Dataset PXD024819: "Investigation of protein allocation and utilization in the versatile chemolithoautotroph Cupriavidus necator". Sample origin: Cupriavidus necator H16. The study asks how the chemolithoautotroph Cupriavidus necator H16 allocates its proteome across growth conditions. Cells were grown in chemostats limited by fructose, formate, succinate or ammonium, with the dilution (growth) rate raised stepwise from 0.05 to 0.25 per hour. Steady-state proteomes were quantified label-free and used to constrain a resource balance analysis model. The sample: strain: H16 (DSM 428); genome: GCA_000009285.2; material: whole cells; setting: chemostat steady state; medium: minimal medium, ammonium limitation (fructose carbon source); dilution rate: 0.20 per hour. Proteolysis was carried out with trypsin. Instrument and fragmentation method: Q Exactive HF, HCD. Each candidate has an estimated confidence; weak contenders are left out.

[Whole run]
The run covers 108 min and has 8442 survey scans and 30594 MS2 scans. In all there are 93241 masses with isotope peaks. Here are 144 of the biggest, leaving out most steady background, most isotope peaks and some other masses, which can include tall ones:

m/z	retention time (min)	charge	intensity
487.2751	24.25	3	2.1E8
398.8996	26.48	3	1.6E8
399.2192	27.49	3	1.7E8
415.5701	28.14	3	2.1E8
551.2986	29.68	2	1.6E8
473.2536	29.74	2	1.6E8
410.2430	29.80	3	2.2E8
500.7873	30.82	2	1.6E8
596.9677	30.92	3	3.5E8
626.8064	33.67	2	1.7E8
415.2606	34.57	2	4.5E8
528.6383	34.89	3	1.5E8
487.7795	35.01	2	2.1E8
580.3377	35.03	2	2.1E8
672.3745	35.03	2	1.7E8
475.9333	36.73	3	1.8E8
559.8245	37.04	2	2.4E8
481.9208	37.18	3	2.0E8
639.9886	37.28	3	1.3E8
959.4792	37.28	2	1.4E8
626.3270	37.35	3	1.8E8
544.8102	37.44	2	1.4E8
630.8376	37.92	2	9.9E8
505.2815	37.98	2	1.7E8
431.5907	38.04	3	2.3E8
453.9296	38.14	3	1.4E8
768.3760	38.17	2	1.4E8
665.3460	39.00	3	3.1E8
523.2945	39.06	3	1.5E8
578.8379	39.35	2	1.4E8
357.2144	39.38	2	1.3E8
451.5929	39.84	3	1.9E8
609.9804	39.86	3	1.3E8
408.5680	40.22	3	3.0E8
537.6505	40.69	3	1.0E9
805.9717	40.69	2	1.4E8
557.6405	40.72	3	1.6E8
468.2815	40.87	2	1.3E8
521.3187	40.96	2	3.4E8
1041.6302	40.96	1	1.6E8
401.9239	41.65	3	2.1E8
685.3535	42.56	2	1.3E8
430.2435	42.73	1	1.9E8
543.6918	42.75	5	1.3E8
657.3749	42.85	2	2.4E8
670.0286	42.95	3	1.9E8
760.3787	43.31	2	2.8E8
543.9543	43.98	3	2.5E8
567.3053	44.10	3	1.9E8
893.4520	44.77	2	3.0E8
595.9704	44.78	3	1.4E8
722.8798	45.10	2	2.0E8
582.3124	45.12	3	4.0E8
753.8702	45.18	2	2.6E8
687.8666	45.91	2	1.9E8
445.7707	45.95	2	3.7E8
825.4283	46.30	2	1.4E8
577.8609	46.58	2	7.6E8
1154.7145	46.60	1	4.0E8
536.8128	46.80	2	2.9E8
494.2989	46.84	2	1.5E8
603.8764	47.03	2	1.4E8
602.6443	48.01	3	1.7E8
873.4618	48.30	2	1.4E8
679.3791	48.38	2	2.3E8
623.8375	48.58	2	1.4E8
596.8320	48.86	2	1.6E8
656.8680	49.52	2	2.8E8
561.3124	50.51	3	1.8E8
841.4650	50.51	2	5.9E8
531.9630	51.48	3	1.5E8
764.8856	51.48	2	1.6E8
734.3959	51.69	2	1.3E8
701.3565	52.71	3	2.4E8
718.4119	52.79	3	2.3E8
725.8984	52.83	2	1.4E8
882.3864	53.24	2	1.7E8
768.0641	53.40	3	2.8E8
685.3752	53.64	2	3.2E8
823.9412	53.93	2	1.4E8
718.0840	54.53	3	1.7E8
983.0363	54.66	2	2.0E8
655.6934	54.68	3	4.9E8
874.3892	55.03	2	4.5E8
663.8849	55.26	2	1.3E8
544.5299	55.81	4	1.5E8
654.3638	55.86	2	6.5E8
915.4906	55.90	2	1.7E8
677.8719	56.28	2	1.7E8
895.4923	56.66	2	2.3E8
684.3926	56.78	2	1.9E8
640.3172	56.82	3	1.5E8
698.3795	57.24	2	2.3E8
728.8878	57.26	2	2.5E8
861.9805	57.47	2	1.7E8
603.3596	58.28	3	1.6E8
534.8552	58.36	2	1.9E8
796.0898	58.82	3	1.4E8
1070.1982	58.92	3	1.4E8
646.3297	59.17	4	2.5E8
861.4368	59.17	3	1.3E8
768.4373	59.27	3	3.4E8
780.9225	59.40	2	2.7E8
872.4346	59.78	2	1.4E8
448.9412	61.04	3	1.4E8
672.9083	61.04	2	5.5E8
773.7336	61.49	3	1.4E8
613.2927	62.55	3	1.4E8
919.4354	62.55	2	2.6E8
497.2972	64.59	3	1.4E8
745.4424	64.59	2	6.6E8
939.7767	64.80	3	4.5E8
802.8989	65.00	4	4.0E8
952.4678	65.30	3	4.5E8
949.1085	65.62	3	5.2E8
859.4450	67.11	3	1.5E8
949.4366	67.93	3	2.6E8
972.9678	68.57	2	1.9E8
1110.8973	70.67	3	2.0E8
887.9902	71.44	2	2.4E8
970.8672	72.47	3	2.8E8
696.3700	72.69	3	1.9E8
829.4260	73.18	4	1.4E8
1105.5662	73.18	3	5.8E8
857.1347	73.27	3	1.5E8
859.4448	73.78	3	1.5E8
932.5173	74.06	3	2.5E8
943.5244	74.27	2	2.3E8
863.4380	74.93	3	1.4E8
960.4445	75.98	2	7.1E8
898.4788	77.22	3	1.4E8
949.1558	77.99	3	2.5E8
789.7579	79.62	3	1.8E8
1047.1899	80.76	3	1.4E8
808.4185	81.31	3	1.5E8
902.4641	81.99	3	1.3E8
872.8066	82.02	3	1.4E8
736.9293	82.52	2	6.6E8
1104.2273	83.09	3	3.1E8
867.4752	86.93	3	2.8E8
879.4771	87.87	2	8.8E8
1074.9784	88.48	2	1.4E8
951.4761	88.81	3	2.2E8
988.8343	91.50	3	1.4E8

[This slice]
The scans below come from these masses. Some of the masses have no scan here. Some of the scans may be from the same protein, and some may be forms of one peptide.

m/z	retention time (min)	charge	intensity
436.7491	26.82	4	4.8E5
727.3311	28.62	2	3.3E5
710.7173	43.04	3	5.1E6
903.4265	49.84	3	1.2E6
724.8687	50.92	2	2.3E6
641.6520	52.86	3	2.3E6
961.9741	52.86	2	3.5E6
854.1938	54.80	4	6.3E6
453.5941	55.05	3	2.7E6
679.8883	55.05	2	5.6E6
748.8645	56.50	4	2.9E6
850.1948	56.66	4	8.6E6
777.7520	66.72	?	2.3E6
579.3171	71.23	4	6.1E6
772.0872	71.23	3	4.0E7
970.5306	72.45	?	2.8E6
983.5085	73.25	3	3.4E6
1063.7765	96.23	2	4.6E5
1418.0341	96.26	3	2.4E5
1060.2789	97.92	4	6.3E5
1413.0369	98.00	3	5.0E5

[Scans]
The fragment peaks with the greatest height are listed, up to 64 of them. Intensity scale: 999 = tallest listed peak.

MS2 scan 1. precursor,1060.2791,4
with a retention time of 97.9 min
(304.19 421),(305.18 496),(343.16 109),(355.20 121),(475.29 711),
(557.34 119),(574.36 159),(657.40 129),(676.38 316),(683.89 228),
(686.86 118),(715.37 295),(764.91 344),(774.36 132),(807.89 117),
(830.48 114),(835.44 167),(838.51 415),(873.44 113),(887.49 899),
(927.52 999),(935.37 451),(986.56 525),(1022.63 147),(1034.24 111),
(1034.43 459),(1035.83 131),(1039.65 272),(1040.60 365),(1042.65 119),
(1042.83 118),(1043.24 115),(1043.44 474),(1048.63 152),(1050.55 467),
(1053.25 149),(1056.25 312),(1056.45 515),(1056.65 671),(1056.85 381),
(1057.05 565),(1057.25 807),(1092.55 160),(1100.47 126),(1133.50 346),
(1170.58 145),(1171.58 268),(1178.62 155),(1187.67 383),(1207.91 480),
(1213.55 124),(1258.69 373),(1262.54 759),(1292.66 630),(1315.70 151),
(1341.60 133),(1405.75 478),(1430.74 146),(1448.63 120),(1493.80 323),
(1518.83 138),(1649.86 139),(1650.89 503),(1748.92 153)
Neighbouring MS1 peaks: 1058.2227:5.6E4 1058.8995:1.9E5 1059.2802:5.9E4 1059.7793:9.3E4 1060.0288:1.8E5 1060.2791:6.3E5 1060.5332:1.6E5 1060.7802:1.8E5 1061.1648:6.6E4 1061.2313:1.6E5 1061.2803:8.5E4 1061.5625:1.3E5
Marked peaks: 305.18 is y3 +TGK, 475.29 is y5 +GL, 574.36 is y6 +V, 830.48 is y9 +GQA, 887.49 is y10 +G, 1050.55 is y11 +Y, 1178.62 is y12 +Q, 1292.66 is y13 +N, 1405.75 is y14 +I, 1518.83 is y15 +L, 1649.86 is y16 +M, 1748.92 is y17 +V, 935.37 is b8, 1034.43 is b9 +V, 1133.50 is b10 +V, 1262.54 is b11 +E, 1448.63 is b12 +W, 343.16 is internal GGEV
Best candidate: VTDEETMEVVEWVLGGEVQQDIVMLINQYGGQAVGLTGK via the M+3 peak
Match probability: 90%
Source protein: Acetylglutamate kinase (argB, Q0KF61)

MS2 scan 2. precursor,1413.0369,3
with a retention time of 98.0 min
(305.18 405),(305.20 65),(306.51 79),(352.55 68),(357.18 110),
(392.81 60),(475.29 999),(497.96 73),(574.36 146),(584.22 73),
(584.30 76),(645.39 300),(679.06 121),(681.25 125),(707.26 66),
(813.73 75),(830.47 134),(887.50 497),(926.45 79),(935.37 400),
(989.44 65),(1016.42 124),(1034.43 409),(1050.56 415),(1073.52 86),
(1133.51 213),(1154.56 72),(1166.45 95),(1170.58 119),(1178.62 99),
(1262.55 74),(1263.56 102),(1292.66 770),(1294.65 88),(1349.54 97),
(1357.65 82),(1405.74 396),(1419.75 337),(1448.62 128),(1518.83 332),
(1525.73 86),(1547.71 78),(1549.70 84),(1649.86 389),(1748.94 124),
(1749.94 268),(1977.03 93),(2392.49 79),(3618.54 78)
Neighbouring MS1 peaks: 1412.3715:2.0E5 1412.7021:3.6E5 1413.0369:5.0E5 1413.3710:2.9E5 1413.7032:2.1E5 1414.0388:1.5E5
Marked peaks: 305.18 is y3 +TGK, 475.29 is y5 +GL, 574.36 is y6 +V, 645.39 is y7 +A, 830.47 is y9 +GQ, 887.50 is y10 +G, 1050.56 is y11 +Y, 1178.62 is y12 +Q, 1292.66 is y13 +N, 1405.74 is y14 +I, 1518.83 is y15 +L, 1649.86 is y16 +M, 1748.94 is y17 +V, 1977.03 is y19 +DI, 935.37 is b8, 1034.43 is b9 +V, 1133.51 is b10 +V, 1262.55 is b11 +E, 1448.62 is b12 +W, 1016.42 is b9-18, 357.18 is internal EVQ, 1263.56 is b11 isotope, 1749.94 is y17 isotope
Best candidate: VTDEETMEVVEWVLGGEVQQDIVMLINQYGGQAVGLTGK via the M+2 peak
Match probability: 99%
Source protein: Acetylglutamate kinase (argB, Q0KF61)

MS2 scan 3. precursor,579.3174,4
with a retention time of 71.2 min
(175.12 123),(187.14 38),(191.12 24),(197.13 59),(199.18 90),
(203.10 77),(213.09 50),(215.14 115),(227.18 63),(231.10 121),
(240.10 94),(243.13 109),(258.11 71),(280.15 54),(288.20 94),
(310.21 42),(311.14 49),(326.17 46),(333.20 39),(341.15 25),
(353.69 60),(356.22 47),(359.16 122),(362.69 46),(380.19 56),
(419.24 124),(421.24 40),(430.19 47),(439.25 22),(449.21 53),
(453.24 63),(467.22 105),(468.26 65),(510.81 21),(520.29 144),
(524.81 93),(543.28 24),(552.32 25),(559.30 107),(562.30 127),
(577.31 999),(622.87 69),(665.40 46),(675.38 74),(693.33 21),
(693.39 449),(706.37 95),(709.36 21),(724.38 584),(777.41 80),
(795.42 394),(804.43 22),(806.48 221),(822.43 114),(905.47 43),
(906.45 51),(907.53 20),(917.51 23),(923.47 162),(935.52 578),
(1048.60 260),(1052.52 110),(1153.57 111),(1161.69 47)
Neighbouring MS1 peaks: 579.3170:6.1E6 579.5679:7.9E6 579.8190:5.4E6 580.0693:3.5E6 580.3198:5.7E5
Marked peaks: 175.12 is y1 +R, 288.20 is y2 +I, 419.24 is y3 +M, 520.29 is y4 +T, 577.31 is y5 +G, 724.38 is y6 +F, 362.69 is y6^2, 795.42 is y7 +A, 923.47 is y8 +Q, 1052.52 is y9 +E, 1153.57 is y10 +T, 243.13 is b2 +IE, 380.19 is b3 +H, 467.22 is b4 +S, 693.39 is b6 +LL, 806.48 is b7 +L, 935.52 is b8 +E, 468.26 is b8^2, 1048.60 is b9 +I, 524.81 is b9^2, 1161.69 is b10 +L, 559.30 is y5-18, 280.15 is y5-18^2, 706.37 is y6-18, 353.69 is y6-18^2, 777.41 is y7-18, 905.47 is y8-18, 906.45 is y8-17, 453.24 is y8-18^2, 449.21 is b4-18, 562.30 is b5-18, 675.38 is b6-18, 917.51 is b8-18, 622.87 is b11-18^2, 215.14 is a2, 665.40 is a6, 907.53 is a8, 199.18 is internal LL-28, 203.10 is internal TE-28, 213.09 is internal TE-18, 227.18 is internal LL, 231.10 is internal TE, 240.10 is internal EQ-18, 258.11 is internal EQ, 341.15 is internal TEQ-18, 356.22 is internal LLE, 359.16 is internal TEQ, 430.19 is internal TEQA
Best candidate: IEHSLLLEILTEQAFGTMIR
Match probability: 99%
Source protein: Acetylglutamate kinase (argB, Q0KF61)

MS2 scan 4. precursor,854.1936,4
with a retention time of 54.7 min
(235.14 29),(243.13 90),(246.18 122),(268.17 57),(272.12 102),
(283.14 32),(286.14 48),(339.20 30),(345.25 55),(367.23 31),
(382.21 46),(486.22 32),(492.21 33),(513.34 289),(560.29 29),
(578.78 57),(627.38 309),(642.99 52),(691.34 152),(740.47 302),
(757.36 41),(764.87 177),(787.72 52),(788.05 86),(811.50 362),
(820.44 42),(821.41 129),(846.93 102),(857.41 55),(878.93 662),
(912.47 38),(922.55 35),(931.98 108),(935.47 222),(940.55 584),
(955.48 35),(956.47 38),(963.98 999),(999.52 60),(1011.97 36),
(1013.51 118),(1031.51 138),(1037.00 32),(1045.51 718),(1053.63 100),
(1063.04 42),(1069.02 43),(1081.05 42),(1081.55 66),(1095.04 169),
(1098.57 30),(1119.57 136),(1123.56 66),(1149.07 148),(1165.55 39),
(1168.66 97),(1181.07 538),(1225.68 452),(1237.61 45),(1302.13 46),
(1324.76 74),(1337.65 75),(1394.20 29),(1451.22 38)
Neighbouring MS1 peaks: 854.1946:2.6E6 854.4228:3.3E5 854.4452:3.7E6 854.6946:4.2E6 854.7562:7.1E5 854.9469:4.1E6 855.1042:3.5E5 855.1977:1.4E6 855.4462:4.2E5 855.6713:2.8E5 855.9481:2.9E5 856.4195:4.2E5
Marked peaks: 246.18 is y2 +VK, 345.25 is y3 +V, 513.34 is y5 +PA, 627.38 is y6 +N, 740.47 is y7 +I, 811.50 is y8 +A, 940.55 is y9 +E, 1053.63 is y10 +I, 1168.66 is y11 +D, 1225.68 is y12 +G, 1324.76 is y13 +V, 757.36 is b6, 578.78 is b9^2 +REN, 691.34 is b12^2 +PGA, 764.87 is b13^2 +F, 821.41 is b14^2 +I, 878.93 is b15^2 +D, 935.47 is b16^2 +I, 963.98 is b17^2 +G, 642.99 is b17^3, 1045.51 is b18^2 +Y, 1095.04 is b19^2 +V, 1123.56 is b20^2 +G, 1181.07 is b21^2 +D, 787.72 is b21^3, 1237.61 is b22^2 +I, 1302.13 is b23^2 +E, 1337.65 is b24^2 +A, 1394.20 is b25^2 +I, 1451.22 is b26^2 +N, 1037.00 is b18-17^2, 243.13 is internal IE, 268.17 is internal PAV, 272.12 is internal VGD, 283.14 is internal NPA, 286.14 is internal DIG, 367.23 is internal PAVV, 382.21 is internal NPAV, 788.05 is b21^3 isotope
Best candidate: RLQM[+15.9949]PDRENPGAFIDIGYVGDIEAINPAVVK
Match probability: 99%
Source protein: Acetylglutamate kinase (argB, Q0KF61)

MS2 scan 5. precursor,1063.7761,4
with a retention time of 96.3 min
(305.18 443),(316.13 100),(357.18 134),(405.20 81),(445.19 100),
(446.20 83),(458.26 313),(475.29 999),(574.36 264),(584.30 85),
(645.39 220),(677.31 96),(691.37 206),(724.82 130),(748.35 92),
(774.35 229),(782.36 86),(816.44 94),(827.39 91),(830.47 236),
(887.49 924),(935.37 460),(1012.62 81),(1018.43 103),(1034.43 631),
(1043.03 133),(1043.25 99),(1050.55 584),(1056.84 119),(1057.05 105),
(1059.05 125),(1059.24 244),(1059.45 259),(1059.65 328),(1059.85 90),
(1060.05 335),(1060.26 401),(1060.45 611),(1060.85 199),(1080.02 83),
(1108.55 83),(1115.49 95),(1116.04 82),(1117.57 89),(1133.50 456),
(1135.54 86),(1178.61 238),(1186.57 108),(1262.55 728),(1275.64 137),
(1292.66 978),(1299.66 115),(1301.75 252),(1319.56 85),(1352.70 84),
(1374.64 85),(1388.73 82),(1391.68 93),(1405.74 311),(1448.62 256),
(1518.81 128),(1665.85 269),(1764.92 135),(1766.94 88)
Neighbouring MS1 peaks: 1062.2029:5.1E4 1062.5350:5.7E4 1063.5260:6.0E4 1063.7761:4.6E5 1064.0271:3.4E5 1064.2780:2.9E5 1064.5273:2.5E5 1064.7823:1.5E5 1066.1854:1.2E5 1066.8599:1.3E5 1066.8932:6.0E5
Marked peaks: 305.18 is y3 +TGK, 475.29 is y5 +GL, 574.36 is y6 +V, 645.39 is y7 +A, 830.47 is y9 +GQ, 887.49 is y10 +G, 1050.55 is y11 +Y, 1178.61 is y12 +Q, 1292.66 is y13 +N, 1405.74 is y14 +I, 1518.81 is y15 +L, 1665.85 is y16 +M[+15.9949], 1764.92 is y17 +V, 1352.70 is y26^2, 445.19 is b4, 935.37 is b8, 1034.43 is b9 +V, 1133.50 is b10 +V, 1262.55 is b11 +E, 1448.62 is b12 +W, 458.26 is y5-17, 1275.64 is y13-17, 1388.73 is y14-17, 1115.49 is b10-18, 316.13 is internal EW, 357.18 is internal EVQ
Best candidate: VTDEETMEVVEWVLGGEVQQDIVM[+15.9949]LINQYGGQAVGLTGK via the M+1 peak
Match probability: 98%
Source protein: Acetylglutamate kinase (argB, Q0KF61)

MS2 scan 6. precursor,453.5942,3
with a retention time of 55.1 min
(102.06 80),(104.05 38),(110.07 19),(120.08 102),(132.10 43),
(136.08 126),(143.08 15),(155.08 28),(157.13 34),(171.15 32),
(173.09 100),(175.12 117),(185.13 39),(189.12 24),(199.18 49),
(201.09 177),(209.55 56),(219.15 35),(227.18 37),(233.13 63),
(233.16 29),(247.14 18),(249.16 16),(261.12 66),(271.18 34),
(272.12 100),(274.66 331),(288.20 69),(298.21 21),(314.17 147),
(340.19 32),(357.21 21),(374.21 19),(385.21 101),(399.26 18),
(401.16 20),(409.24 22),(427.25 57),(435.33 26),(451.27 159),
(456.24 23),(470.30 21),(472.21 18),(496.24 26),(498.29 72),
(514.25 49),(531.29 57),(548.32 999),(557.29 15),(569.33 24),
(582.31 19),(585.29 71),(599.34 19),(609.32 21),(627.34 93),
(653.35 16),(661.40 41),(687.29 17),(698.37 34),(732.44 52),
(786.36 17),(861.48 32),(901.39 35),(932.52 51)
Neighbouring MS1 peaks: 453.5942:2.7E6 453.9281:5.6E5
Marked peaks: 175.12 is y1 +R, 288.20 is y2 +I, 451.27 is y3 +Y, 548.32 is y4 +P, 274.66 is y4^2, 661.40 is y5 +L, 732.44 is y6 +A, 861.48 is y7 +E, 932.52 is y8 +A, 201.09 is b2 +AE, 314.17 is b3 +I, 427.25 is b4 +L, 498.29 is b5 +A, 627.34 is b6 +E, 698.37 is b7 +A, 271.18 is y2-17, 531.29 is y4-17, 409.24 is b4-18, 609.32 is b6-18, 173.09 is a2, 399.26 is a4, 470.30 is a5, 599.34 is a6, 157.13 is internal LA-28, 185.13 is internal LA, 199.18 is internal IL-28, 227.18 is internal IL, 233.13 is internal PY-28, 261.12 is internal PY, 272.12 is internal AEA, 298.21 is internal ILA, 374.21 is internal LPY, 385.21 is internal LAEA, 102.06 is imm(E), 136.08 is imm(Y)
Best candidate: AEILAEALPYIR
Match probability: 99%
Source protein: Acetylglutamate kinase (argB, Q0KF61)

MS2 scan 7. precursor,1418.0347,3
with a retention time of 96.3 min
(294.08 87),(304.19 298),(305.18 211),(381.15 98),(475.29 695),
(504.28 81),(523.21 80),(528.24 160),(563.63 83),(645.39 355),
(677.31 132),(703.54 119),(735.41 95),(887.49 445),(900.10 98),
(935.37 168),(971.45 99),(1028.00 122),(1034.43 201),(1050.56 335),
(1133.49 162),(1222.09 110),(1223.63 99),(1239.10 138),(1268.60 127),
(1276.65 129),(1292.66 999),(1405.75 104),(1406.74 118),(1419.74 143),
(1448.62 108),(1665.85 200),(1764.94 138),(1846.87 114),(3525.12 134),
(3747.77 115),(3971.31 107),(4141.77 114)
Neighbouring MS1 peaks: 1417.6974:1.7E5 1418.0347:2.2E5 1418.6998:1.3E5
Marked peaks: 305.18 is y3 +TGK, 475.29 is y5 +GL, 645.39 is y7 +AV, 887.49 is y10 +GGQ, 1050.56 is y11 +Y, 1292.66 is y13 +NQ, 1405.75 is y14 +I, 1665.85 is y16 +M[+15.9949]L, 1764.94 is y17 +V, 935.37 is b8, 1034.43 is b9 +V, 1133.49 is b10 +V, 1448.62 is b12 +EW, 1406.74 is y14 isotope
Best candidate: VTDEETMEVVEWVLGGEVQQDIVM[+15.9949]LINQYGGQAVGLTGK via the M+1 peak
Match probability: 90%
Source protein: Acetylglutamate kinase (argB, Q0KF61)

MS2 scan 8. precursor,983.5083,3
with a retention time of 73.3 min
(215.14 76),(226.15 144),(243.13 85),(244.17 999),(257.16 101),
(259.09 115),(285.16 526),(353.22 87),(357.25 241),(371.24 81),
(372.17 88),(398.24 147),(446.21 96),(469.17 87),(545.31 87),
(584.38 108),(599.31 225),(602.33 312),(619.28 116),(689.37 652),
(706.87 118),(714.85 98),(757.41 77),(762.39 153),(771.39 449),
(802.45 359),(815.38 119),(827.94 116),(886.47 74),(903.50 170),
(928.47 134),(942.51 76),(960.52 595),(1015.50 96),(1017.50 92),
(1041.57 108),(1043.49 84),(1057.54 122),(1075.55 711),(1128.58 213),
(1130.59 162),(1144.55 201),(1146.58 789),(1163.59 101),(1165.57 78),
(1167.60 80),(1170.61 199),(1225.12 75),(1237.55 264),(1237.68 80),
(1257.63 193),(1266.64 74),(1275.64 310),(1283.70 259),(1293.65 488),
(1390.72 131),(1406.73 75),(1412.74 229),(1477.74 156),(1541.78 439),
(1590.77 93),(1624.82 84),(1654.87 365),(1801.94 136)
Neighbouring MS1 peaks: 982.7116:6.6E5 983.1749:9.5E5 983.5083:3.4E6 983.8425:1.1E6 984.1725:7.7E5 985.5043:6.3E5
Marked peaks: 244.17 is y2 +PK, 357.25 is y3 +L, 545.31 is y5 +GM, 602.33 is y6 +G, 689.37 is y7 +S, 802.45 is y8 +I, 903.50 is y9 +T, 960.52 is y10 +G, 1075.55 is y11 +D, 1146.58 is y12 +A, 1293.65 is y13 +F, 1406.73 is y14 +L, 1167.60 is y22^2, 1225.12 is y23^2 +D, 1275.64 is y24^2 +T, 285.16 is b3 +GNL, 398.24 is b4 +L, 1041.57 is b10, 1170.61 is b11 +E, 1283.70 is b12 +I, 1412.74 is b13 +E, 706.87 is b13^2, 1541.78 is b14 +E, 771.39 is b14^2, 1654.87 is b15 +L, 827.94 is b15^2, 1801.94 is b16 +F, 226.15 is y2-18, 886.47 is y9-17, 942.51 is y10-18, 1057.54 is y11-18, 1128.58 is y12-18, 1266.64 is y24-18^2, 762.39 is b14-18^2, 928.47 is b17-17^2, 257.16 is a3, 215.14 is internal LT, 243.13 is internal EI, 259.09 is internal EE, 372.17 is internal EIE
Best candidate: GNLLTDLSAREIEELFADGTISGGMLPK via the M+1 peak
Match probability: 99%
Source protein: Acetylglutamate kinase (argB, Q0KF61)

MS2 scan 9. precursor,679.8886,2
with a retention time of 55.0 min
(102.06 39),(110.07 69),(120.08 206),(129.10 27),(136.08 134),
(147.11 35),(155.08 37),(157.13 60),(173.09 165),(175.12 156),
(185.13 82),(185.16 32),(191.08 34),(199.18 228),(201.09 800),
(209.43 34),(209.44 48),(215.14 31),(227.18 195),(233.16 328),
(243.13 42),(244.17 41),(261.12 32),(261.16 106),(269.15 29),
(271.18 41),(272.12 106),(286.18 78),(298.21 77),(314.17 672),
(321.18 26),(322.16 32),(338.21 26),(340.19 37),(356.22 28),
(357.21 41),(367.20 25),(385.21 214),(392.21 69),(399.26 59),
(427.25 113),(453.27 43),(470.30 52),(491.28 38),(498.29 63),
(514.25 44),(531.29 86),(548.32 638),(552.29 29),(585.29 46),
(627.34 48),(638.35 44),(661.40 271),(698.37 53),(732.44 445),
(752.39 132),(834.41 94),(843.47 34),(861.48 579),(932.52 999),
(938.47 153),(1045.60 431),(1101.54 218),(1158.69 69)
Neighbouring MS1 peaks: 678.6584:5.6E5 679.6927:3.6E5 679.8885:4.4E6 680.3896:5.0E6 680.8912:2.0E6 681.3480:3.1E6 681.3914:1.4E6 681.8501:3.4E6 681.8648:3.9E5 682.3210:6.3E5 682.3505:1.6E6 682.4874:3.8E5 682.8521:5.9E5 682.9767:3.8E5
The same neutral mass as scan 6, at another charge and at about the same time. Shared peaks include scan 6's b6, b7, y1, y4, y5, y6, y7 and y8.
Marked peaks: 175.12 is y1 +R, 548.32 is y4 +PYI, 661.40 is y5 +L, 732.44 is y6 +A, 861.48 is y7 +E, 932.52 is y8 +A, 1045.60 is y9 +L, 1158.69 is y10 +I, 201.09 is b2 +AE, 314.17 is b3 +I, 427.25 is b4 +L, 498.29 is b5 +A, 627.34 is b6 +E, 698.37 is b7 +A, 271.18 is y2-17, 531.29 is y4-17, 843.47 is y7-18, 173.09 is a2, 286.18 is a3, 399.26 is a4, 470.30 is a5, 157.13 is internal LA-28, 185.13 is internal LA, 199.18 is internal IL-28, 215.14 is internal EI-28, 227.18 is internal IL, 243.13 is internal EI, 261.12 is internal PY, 272.12 is internal AEA, 298.21 is internal ILA, 338.21 is internal EIL-18, 356.22 is internal EIL, 385.21 is internal LAEA, 102.06 is imm(E), 136.08 is imm(Y)
Best candidate: AEILAEALPYIR
Match probability: 99%
Source protein: Acetylglutamate kinase (argB, Q0KF61)

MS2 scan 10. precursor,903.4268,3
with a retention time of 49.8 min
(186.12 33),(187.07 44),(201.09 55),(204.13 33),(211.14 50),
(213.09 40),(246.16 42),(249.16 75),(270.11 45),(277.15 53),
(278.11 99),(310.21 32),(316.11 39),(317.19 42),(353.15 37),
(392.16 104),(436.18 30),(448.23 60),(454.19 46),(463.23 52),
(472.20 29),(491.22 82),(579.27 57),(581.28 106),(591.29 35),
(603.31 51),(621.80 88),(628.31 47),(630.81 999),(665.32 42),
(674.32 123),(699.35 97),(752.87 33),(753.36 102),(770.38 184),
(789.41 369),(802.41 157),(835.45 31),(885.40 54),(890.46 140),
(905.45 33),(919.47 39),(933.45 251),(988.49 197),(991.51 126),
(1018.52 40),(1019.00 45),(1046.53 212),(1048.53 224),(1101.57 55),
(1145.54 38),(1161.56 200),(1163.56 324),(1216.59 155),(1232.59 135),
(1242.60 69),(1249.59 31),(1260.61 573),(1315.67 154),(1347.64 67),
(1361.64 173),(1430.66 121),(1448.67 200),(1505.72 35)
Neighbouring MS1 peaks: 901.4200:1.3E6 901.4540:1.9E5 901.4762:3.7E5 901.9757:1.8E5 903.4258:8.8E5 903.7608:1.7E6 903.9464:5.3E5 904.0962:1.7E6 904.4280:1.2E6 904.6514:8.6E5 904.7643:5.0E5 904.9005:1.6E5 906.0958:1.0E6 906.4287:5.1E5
Marked peaks: 246.16 is y2 +AR, 317.19 is y3 +A, 448.23 is y4 +M, 579.27 is y5 +M, 789.41 is y7 +PL, 890.46 is y8 +T, 991.51 is y9 +T, 1048.53 is y10 +G, 1163.56 is y11 +N[+0.9840], 1260.61 is y12 +P, 630.81 is y12^2, 1347.64 is y13 +S, 674.32 is y13^2, 277.15 is b2 +YL, 628.31 is b5 +VDH, 699.35 is b6 +A, 770.38 is b7 +A, 933.45 is b8 +Y, 1046.53 is b9 +I, 1161.56 is b10 +D, 581.28 is b10^2, 1232.59 is b11 +A, 1361.64 is b12 +E, 1448.67 is b13 +S, 1145.54 is y11-18, 1242.60 is y12-18, 621.80 is y12-18^2, 665.32 is y13-18^2, 1430.66 is b13-18, 249.16 is a2, 905.45 is a8, 187.07 is internal DA, 201.09 is internal AE, 211.14 is internal PL, 213.09 is internal PN[+0.9840], 270.11 is internal PN[+0.9840]G, 316.11 is internal DAE, 472.20 is internal PN[+0.9840]GTT
Best candidate: YLVDHAAYIDAESPN[+0.9840]GTTPLMMAAR
Match probability: 99%
Source protein: Ankyrin repeat protein containing three repeats (arp3, Q0KBB5)

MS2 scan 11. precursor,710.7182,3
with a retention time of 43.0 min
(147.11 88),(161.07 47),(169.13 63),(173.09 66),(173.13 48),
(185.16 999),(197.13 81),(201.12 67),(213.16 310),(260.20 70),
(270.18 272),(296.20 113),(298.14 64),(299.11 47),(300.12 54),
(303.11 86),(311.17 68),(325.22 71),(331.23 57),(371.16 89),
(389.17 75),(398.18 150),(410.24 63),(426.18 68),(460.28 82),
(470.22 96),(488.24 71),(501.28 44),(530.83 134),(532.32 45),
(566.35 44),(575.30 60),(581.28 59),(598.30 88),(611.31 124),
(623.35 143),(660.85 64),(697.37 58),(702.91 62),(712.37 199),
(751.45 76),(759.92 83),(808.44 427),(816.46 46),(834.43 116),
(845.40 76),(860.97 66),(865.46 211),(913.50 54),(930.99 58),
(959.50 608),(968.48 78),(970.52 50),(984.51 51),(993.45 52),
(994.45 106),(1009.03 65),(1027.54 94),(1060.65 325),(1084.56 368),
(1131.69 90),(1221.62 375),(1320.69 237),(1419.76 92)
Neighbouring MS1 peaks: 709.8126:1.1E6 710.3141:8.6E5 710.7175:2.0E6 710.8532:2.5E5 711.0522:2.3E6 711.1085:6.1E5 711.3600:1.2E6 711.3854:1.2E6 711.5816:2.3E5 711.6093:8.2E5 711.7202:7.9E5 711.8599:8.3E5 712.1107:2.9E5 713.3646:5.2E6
Marked peaks: 147.11 is y1 +K, 260.20 is y2 +L, 331.23 is y3 +A, 460.28 is y4 +E, 575.30 is y5 +D, 913.50 is y8 +PQI, 970.52 is y9 +G, 1027.54 is y10 +G, 1084.56 is y11 +G, 1221.62 is y12 +H, 611.31 is y12^2, 1320.69 is y13 +V, 660.85 is y13^2, 1419.76 is y14 +V, 759.92 is y15^2 +V, 808.44 is y16^2 +P, 865.46 is y17^2 +N, 930.99 is y18^2 +M, 959.50 is y19^2 +G, 1009.03 is y20^2 +V, 213.16 is b2 +LV, 270.18 is b3 +G, 185.16 is a2, 169.13 is internal PV-28, 197.13 is internal PV, 296.20 is internal PVV, 303.11 is internal GMN, 311.17 is internal NPV, 410.24 is internal NPVV, 532.32 is internal PVVVH
Best candidate: LVGMNPVVVHGGGPQIDEALK
Match probability: 99%
Source protein: Acetylglutamate kinase (argB, Q0KF61)

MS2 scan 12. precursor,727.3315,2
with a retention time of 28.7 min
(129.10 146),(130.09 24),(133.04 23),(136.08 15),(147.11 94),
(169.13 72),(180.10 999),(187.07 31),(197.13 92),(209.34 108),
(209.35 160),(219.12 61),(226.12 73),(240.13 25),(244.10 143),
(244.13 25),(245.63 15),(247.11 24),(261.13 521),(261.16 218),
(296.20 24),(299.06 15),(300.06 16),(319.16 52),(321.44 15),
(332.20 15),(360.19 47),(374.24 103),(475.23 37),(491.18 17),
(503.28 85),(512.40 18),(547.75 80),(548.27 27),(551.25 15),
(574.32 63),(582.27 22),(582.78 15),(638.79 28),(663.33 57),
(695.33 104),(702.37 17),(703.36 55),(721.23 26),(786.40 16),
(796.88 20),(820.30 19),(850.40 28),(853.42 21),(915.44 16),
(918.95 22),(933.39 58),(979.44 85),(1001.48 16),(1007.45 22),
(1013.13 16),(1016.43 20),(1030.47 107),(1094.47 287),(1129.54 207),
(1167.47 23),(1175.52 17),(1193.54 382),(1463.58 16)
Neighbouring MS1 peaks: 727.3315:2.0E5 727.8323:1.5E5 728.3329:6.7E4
Marked peaks: 147.11 is y1 +K, 261.16 is y2 +N, 374.24 is y3 +I, 503.28 is y4 +E, 574.32 is y5 +A, 703.36 is y6 +E, 850.40 is y7 +M[+15.9949], 979.44 is y8 +E, 1094.47 is y9 +D, 1193.54 is y10 +V, 261.13 is b2 +LM[+15.9949], 360.19 is b3 +V, 475.23 is b4 +D, 129.10 is y1-18, 130.09 is y1-17, 244.13 is y2-17, 786.40 is y7-64, 915.44 is y8-64, 1030.47 is y9-64, 1129.54 is y10-64, 1175.52 is y10-18, 197.13 is b2-64, 296.20 is b3-64, 1016.43 is b9-64, 332.20 is a3, 695.33 is parent-64^2, 491.18 is internal M[+15.9949]VDE
Best candidate: LM[+15.9949]VDEM[+15.9949]EAEINK
Match probability: 99%
Source protein: Ankyrin repeat protein containing three repeats (arp3, Q0KBB5)

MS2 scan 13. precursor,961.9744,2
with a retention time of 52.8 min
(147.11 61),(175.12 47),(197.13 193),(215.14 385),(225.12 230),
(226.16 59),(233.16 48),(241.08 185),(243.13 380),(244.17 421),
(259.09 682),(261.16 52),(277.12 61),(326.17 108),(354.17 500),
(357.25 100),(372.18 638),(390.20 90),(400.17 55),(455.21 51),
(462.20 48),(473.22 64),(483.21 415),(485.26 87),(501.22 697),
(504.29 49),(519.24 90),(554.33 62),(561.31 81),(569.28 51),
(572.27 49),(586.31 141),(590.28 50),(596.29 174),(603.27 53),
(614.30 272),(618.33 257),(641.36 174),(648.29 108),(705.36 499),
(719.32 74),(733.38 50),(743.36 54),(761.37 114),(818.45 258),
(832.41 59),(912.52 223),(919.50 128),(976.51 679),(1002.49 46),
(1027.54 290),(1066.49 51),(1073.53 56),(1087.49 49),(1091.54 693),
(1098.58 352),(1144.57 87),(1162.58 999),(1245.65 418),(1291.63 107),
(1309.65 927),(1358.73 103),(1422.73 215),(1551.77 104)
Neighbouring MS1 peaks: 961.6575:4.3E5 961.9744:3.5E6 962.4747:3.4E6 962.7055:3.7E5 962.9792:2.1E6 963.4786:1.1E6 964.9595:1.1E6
Marked peaks: 147.11 is y1 +K, 244.17 is y2 +P, 357.25 is y3 +L, 504.29 is y4 +M[+15.9949], 561.31 is y5 +G, 618.33 is y6 +G, 705.36 is y7 +S, 818.45 is y8 +I, 919.50 is y9 +T, 976.51 is y10 +G, 1091.54 is y11 +D, 1162.58 is y12 +A, 1309.65 is y13 +F, 1422.73 is y14 +L, 1551.77 is y15 +E, 243.13 is b2 +EI, 372.18 is b3 +E, 501.22 is b4 +E, 614.30 is b5 +L, 761.37 is b6 +F, 832.41 is b7 +A, 226.16 is y2-18, 554.33 is y6-64, 641.36 is y7-64, 912.52 is y10-64, 1027.54 is y11-64, 1073.53 is y11-18, 1098.58 is y12-64, 1144.57 is y12-18, 1245.65 is y13-64, 1291.63 is y13-18, 1358.73 is y14-64, 225.12 is b2-18, 354.17 is b3-18, 483.21 is b4-18, 596.29 is b5-18, 743.36 is b6-18, 1087.49 is b10-18, 215.14 is a2, 473.22 is a4, 586.31 is a5, 733.38 is a6, 233.16 is internal LF-28, 241.08 is internal EE-18, 259.09 is internal EE, 261.16 is internal LF, 390.20 is internal ELF, 485.26 is internal IEEL, 519.24 is internal EELF
Best candidate: EIEELFADGTISGGM[+15.9949]LPK
Match probability: 99%
Source protein: Acetylglutamate kinase (argB, Q0KF61)

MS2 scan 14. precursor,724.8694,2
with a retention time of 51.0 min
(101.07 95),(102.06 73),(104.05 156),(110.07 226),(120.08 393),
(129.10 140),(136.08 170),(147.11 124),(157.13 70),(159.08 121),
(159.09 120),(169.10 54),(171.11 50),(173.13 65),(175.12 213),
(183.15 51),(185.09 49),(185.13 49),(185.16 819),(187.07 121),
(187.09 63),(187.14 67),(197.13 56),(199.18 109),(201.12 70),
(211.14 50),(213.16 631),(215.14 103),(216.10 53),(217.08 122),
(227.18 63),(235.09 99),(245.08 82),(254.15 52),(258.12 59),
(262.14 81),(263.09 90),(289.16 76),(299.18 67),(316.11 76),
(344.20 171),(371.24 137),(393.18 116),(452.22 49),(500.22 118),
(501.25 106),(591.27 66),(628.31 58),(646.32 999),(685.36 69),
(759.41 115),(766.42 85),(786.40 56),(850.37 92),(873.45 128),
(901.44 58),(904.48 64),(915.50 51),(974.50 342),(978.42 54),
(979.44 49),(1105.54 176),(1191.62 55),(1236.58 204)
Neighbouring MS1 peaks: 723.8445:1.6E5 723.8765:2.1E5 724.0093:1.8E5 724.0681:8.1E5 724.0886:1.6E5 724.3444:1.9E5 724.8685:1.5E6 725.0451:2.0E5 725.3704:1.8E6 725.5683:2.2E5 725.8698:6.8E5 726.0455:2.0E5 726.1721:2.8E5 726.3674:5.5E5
Marked peaks: 147.11 is y1 +K, 262.14 is y2 +D, 393.18 is y3 +M, 646.32 is y6 +PGV, 759.41 is y7 +I, 873.45 is y8 +N, 974.50 is y9 +T, 1105.54 is y10 +M, 1236.58 is y11 +M, 213.16 is b2 +LV, 344.20 is b3 +M, 129.10 is y1-18, 628.31 is y6-18, 786.40 is b7-17, 185.16 is a2, 183.15 is internal IP-28, 211.14 is internal IP, 216.10 is internal TN, 235.09 is internal MM-28, 254.15 is internal PGV, 263.09 is internal MM, 500.22 is internal PGVMD, 104.05 is imm(M)
Best candidate: LVMMTNIPGVMDK
Match probability: 99%
Source protein: Acetylglutamate kinase (argB, Q0KF61)

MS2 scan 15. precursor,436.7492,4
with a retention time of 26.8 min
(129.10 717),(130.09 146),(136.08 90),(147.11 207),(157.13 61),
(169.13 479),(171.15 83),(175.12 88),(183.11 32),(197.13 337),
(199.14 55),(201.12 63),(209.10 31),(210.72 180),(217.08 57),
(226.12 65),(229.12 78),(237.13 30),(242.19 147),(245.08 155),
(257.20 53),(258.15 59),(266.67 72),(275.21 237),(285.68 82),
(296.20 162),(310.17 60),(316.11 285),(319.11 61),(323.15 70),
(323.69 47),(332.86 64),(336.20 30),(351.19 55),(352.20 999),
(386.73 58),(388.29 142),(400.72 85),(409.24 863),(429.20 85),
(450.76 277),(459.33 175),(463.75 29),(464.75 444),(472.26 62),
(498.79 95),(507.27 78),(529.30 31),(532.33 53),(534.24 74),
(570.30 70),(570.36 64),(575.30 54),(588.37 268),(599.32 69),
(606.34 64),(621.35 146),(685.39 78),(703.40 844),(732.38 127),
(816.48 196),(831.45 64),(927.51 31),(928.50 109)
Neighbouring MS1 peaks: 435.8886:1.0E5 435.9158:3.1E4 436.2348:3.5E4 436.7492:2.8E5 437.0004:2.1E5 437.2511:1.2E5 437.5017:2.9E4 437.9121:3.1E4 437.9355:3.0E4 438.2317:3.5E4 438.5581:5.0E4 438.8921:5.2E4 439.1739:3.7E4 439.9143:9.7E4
Marked peaks: 147.11 is y1 +K, 275.21 is y2 +K, 388.29 is y3 +L, 459.33 is y4 +A, 588.37 is y5 +E, 816.48 is y7 +ID, 197.13 is b2 +PV, 296.20 is b3 +V, 532.33 is b5 +VH, 266.67 is b5^2, 323.69 is b7^2 +GG, 703.40 is b8 +G, 352.20 is b8^2, 400.72 is b9^2 +P, 928.50 is b10 +Q, 464.75 is b10^2, 129.10 is y1-18, 130.09 is y1-17, 257.20 is y2-18, 570.36 is y5-18, 285.68 is y5-18^2, 927.51 is y8-17, 570.30 is b12-17^2, 169.13 is a2, 171.15 is internal VV-28, 199.14 is internal VV, 201.12 is internal ID-28, 217.08 is internal DE-28, 226.12 is internal PQ, 229.12 is internal ID, 237.13 is internal VH, 242.19 is internal LK, 245.08 is internal DE, 316.11 is internal DEA, 336.20 is internal VVH, 429.20 is internal IDEA
Best candidate: PVVVHGGGPQIDEALKK
Match probability: 99%
Source protein: Acetylglutamate kinase (argB, Q0KF61)

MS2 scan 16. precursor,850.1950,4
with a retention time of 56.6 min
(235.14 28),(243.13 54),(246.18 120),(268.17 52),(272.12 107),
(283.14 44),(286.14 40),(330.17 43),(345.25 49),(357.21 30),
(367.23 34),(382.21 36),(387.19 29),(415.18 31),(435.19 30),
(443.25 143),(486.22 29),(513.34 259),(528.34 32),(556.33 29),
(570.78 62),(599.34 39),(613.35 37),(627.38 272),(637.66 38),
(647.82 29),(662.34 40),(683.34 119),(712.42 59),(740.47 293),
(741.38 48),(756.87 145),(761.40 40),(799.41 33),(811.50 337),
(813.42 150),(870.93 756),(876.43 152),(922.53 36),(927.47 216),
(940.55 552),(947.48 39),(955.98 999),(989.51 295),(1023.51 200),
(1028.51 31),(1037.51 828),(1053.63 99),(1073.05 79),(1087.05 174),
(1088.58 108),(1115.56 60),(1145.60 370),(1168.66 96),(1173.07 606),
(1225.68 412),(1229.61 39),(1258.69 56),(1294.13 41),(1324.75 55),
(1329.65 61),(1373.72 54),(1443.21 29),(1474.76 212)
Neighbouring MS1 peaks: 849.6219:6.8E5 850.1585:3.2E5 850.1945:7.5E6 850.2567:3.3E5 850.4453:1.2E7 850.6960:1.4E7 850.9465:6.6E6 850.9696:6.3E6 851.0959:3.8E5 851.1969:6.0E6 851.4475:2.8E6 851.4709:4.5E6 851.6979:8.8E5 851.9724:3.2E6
Relative to scan 4, this peptide measures about 15.99 Da lighter. Recurring here: that scan's y6, y7, y8, y9, y10, y11, y12 and y13. Moved by the same mass, divided by the ion's charge: scan 4's b6 to 741.38, b9^2 to 570.78, b12^2 to 683.34, b13^2 to 756.87, b14^2 to 813.42.
Marked peaks: 246.18 is y2 +VK, 345.25 is y3 +V, 513.34 is y5 +PA, 627.38 is y6 +N, 740.47 is y7 +I, 811.50 is y8 +A, 940.55 is y9 +E, 1053.63 is y10 +I, 1168.66 is y11 +D, 1225.68 is y12 +G, 1324.75 is y13 +V, 741.38 is b6, 570.78 is b9^2 +REN, 647.82 is b11^2 +PG, 683.34 is b12^2 +A, 756.87 is b13^2 +F, 813.42 is b14^2 +I, 870.93 is b15^2 +D, 927.47 is b16^2 +I, 955.98 is b17^2 +G, 637.66 is b17^3, 1037.51 is b18^2 +Y, 1087.05 is b19^2 +V, 1115.56 is b20^2 +G, 1173.07 is b21^2 +D, 1229.61 is b22^2 +I, 1294.13 is b23^2 +E, 1329.65 is b24^2 +A, 1443.21 is b26^2 +IN, 922.53 is y9-18, 1028.51 is b18-18^2, 243.13 is internal IE, 268.17 is internal PAV, 272.12 is internal VGD, 283.14 is internal NPA, 286.14 is internal DIG, 367.23 is internal PAVV, 382.21 is internal NPAV, 415.18 is internal GDIE, 435.19 is internal YVGD
Best candidate: RLQMPDRENPGAFIDIGYVGDIEAINPAVVK
Match probability: 99%
Source protein: Acetylglutamate kinase (argB, Q0KF61)
Likely co-fragmented peptide: IITDLGVIDVTDEGLK [z=2] - 443.25 is b4, 556.33 is b5, 613.35 is b6, 662.34 is y6, 712.42 is b7, 761.40 is y7, 876.43 is y8, 989.51 is y9, 1088.58 is y10, 1145.60 is y11, 1258.69 is y12, 1373.72 is y13, 1474.76 is y14

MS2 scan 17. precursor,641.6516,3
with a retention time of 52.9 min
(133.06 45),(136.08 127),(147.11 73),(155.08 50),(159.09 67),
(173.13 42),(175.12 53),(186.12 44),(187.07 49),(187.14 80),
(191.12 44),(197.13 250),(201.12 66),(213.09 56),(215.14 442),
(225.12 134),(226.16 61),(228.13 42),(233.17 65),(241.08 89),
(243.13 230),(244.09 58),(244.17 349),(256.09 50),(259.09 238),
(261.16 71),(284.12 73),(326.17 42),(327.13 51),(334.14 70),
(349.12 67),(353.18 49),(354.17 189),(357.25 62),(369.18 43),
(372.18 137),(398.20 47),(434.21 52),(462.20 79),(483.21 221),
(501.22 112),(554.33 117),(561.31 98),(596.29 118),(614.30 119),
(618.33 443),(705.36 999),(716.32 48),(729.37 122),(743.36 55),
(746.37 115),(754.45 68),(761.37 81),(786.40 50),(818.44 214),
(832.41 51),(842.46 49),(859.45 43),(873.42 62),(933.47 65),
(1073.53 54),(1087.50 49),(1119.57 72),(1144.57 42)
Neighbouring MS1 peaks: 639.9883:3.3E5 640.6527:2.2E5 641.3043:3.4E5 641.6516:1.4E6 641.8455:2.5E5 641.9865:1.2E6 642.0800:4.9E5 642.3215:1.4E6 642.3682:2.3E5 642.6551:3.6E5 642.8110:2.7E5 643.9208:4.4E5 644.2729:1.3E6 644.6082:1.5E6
The same neutral mass as scan 13, at another charge and at about the same time. Shared peaks include that scan's b7, y1, y2, y3, y5, y6, y7 and y8.
Marked peaks: 147.11 is y1 +K, 244.17 is y2 +P, 357.25 is y3 +L, 561.31 is y5 +GM[+15.9949], 618.33 is y6 +G, 705.36 is y7 +S, 353.18 is y7^2, 818.44 is y8 +I, 243.13 is b2 +EI, 372.18 is b3 +E, 501.22 is b4 +E, 614.30 is b5 +L, 761.37 is b6 +F, 832.41 is b7 +A, 226.16 is y2-18, 554.33 is y6-64, 754.45 is y8-64, 1073.53 is y11-18, 1144.57 is y12-18, 225.12 is b2-18, 354.17 is b3-18, 483.21 is b4-18, 596.29 is b5-18, 743.36 is b6-18, 1087.50 is b10-18, 215.14 is a2, 173.13 is internal IS-28, 187.07 is internal AD, 201.12 is internal IS, 233.17 is internal LF-28, 241.08 is internal EE-18, 244.09 is internal ADG, 259.09 is internal EE, 261.16 is internal LF, 334.14 is internal FAD, 349.12 is internal SGGM[+15.9949]
Best candidate: EIEELFADGTISGGM[+15.9949]LPK
Match probability: 99%
Source protein: Acetylglutamate kinase (argB, Q0KF61)

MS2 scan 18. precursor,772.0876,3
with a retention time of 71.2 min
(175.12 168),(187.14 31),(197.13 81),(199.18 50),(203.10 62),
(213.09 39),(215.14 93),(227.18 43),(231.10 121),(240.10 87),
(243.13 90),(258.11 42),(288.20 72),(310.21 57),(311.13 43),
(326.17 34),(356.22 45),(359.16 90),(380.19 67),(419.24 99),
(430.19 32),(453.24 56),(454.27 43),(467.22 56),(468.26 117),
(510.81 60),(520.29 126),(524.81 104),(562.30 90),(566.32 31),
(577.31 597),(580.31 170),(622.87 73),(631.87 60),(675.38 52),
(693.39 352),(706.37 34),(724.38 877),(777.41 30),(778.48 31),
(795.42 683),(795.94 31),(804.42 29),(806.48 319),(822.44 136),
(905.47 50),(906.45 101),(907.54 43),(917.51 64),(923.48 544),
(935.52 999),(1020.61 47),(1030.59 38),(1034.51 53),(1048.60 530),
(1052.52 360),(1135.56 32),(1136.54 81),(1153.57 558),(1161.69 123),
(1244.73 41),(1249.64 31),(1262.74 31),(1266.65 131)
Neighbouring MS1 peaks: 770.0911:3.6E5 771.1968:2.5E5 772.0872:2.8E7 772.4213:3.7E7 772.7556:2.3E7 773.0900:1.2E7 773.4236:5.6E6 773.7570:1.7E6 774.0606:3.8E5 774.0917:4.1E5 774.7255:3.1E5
Same neutral mass as scan 3, at another charge and at about the same time. Shared peaks include scan 3's y3, y4, y5, y6, y7, y8, y9 and y10.
Marked peaks: 175.12 is y1 +R, 288.20 is y2 +I, 419.24 is y3 +M, 520.29 is y4 +T, 577.31 is y5 +G, 724.38 is y6 +F, 795.42 is y7 +A, 923.48 is y8 +Q, 1052.52 is y9 +E, 1153.57 is y10 +T, 1266.65 is y11 +L, 243.13 is b2 +IE, 380.19 is b3 +H, 467.22 is b4 +S, 580.31 is b5 +L, 693.39 is b6 +L, 806.48 is b7 +L, 935.52 is b8 +E, 468.26 is b8^2, 1048.60 is b9 +I, 524.81 is b9^2, 1161.69 is b10 +L, 1262.74 is b11 +T, 631.87 is b11^2, 795.94 is b14^2 +EQA, 706.37 is y6-18, 777.41 is y7-18, 905.47 is y8-18, 906.45 is y8-17, 453.24 is y8-18^2, 1034.51 is y9-18, 1135.56 is y10-18, 1136.54 is y10-17, 562.30 is b5-18, 675.38 is b6-18, 917.51 is b8-18, 1030.59 is b9-18, 1244.73 is b11-18, 622.87 is b11-18^2, 215.14 is a2, 778.48 is a7, 1020.61 is a9, 199.18 is internal LL-28, 203.10 is internal TE-28, 213.09 is internal TE-18, 227.18 is internal LL, 231.10 is internal TE, 240.10 is internal EQ-18, 258.11 is internal EQ, 356.22 is internal LLE, 359.16 is internal TEQ, 430.19 is internal TEQA
Best candidate: IEHSLLLEILTEQAFGTMIR
Match probability: 99%
Source protein: Acetylglutamate kinase (argB, Q0KF61)

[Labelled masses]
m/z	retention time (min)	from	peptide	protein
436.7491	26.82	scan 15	PVVVHGGGPQIDEALKK	argB
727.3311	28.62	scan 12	LM[+15.9949]VDEM[+15.9949]EAEINK	arp3
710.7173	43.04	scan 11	LVGMNPVVVHGGGPQIDEALK	argB
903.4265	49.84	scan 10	YLVDHAAYIDAESPN[+0.9840]GTTPLMMAAR	arp3
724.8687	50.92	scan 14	LVMMTNIPGVMDK	argB
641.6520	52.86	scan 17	EIEELFADGTISGGM[+15.9949]LPK	argB
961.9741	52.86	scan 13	EIEELFADGTISGGM[+15.9949]LPK	argB
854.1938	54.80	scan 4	RLQM[+15.9949]PDRENPGAFIDIGYVGDIEAINPAVVK	argB
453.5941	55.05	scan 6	AEILAEALPYIR	argB
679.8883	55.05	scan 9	AEILAEALPYIR	argB
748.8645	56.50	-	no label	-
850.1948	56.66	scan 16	RLQMPDRENPGAFIDIGYVGDIEAINPAVVK	argB
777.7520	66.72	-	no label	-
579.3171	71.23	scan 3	IEHSLLLEILTEQAFGTMIR	argB
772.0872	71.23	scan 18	IEHSLLLEILTEQAFGTMIR	argB
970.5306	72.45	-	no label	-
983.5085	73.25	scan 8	GNLLTDLSAREIEELFADGTISGGMLPK via the M+1 peak	argB
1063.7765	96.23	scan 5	VTDEETMEVVEWVLGGEVQQDIVM[+15.9949]LINQYGGQAVGLTGK via the M+1 peak	argB
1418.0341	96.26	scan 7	VTDEETMEVVEWVLGGEVQQDIVM[+15.9949]LINQYGGQAVGLTGK via the M+1 peak	argB
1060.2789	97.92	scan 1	VTDEETMEVVEWVLGGEVQQDIVMLINQYGGQAVGLTGK via the M+3 peak	argB
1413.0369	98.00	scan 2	VTDEETMEVVEWVLGGEVQQDIVMLINQYGGQAVGLTGK via the M+2 peak	argB

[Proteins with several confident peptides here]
- Scans 1, 2, 3, 4, 5, 6, 7, 8, 9, 11, 13, 14, 15, 16, 17 and 18: 9 peptides of Acetylglutamate kinase (argB, Q0KF61). These scans cover residues 22-33, 67-88, 101-139, 148-178, 221-233, 235-262 and 284-303 of its 305 residues.
- Scans 10 and 12: 2 peptides of Ankyrin repeat protein containing three repeats (arp3, Q0KBB5). These scans cover residues 111-122 and 142-166 of its 255 residues.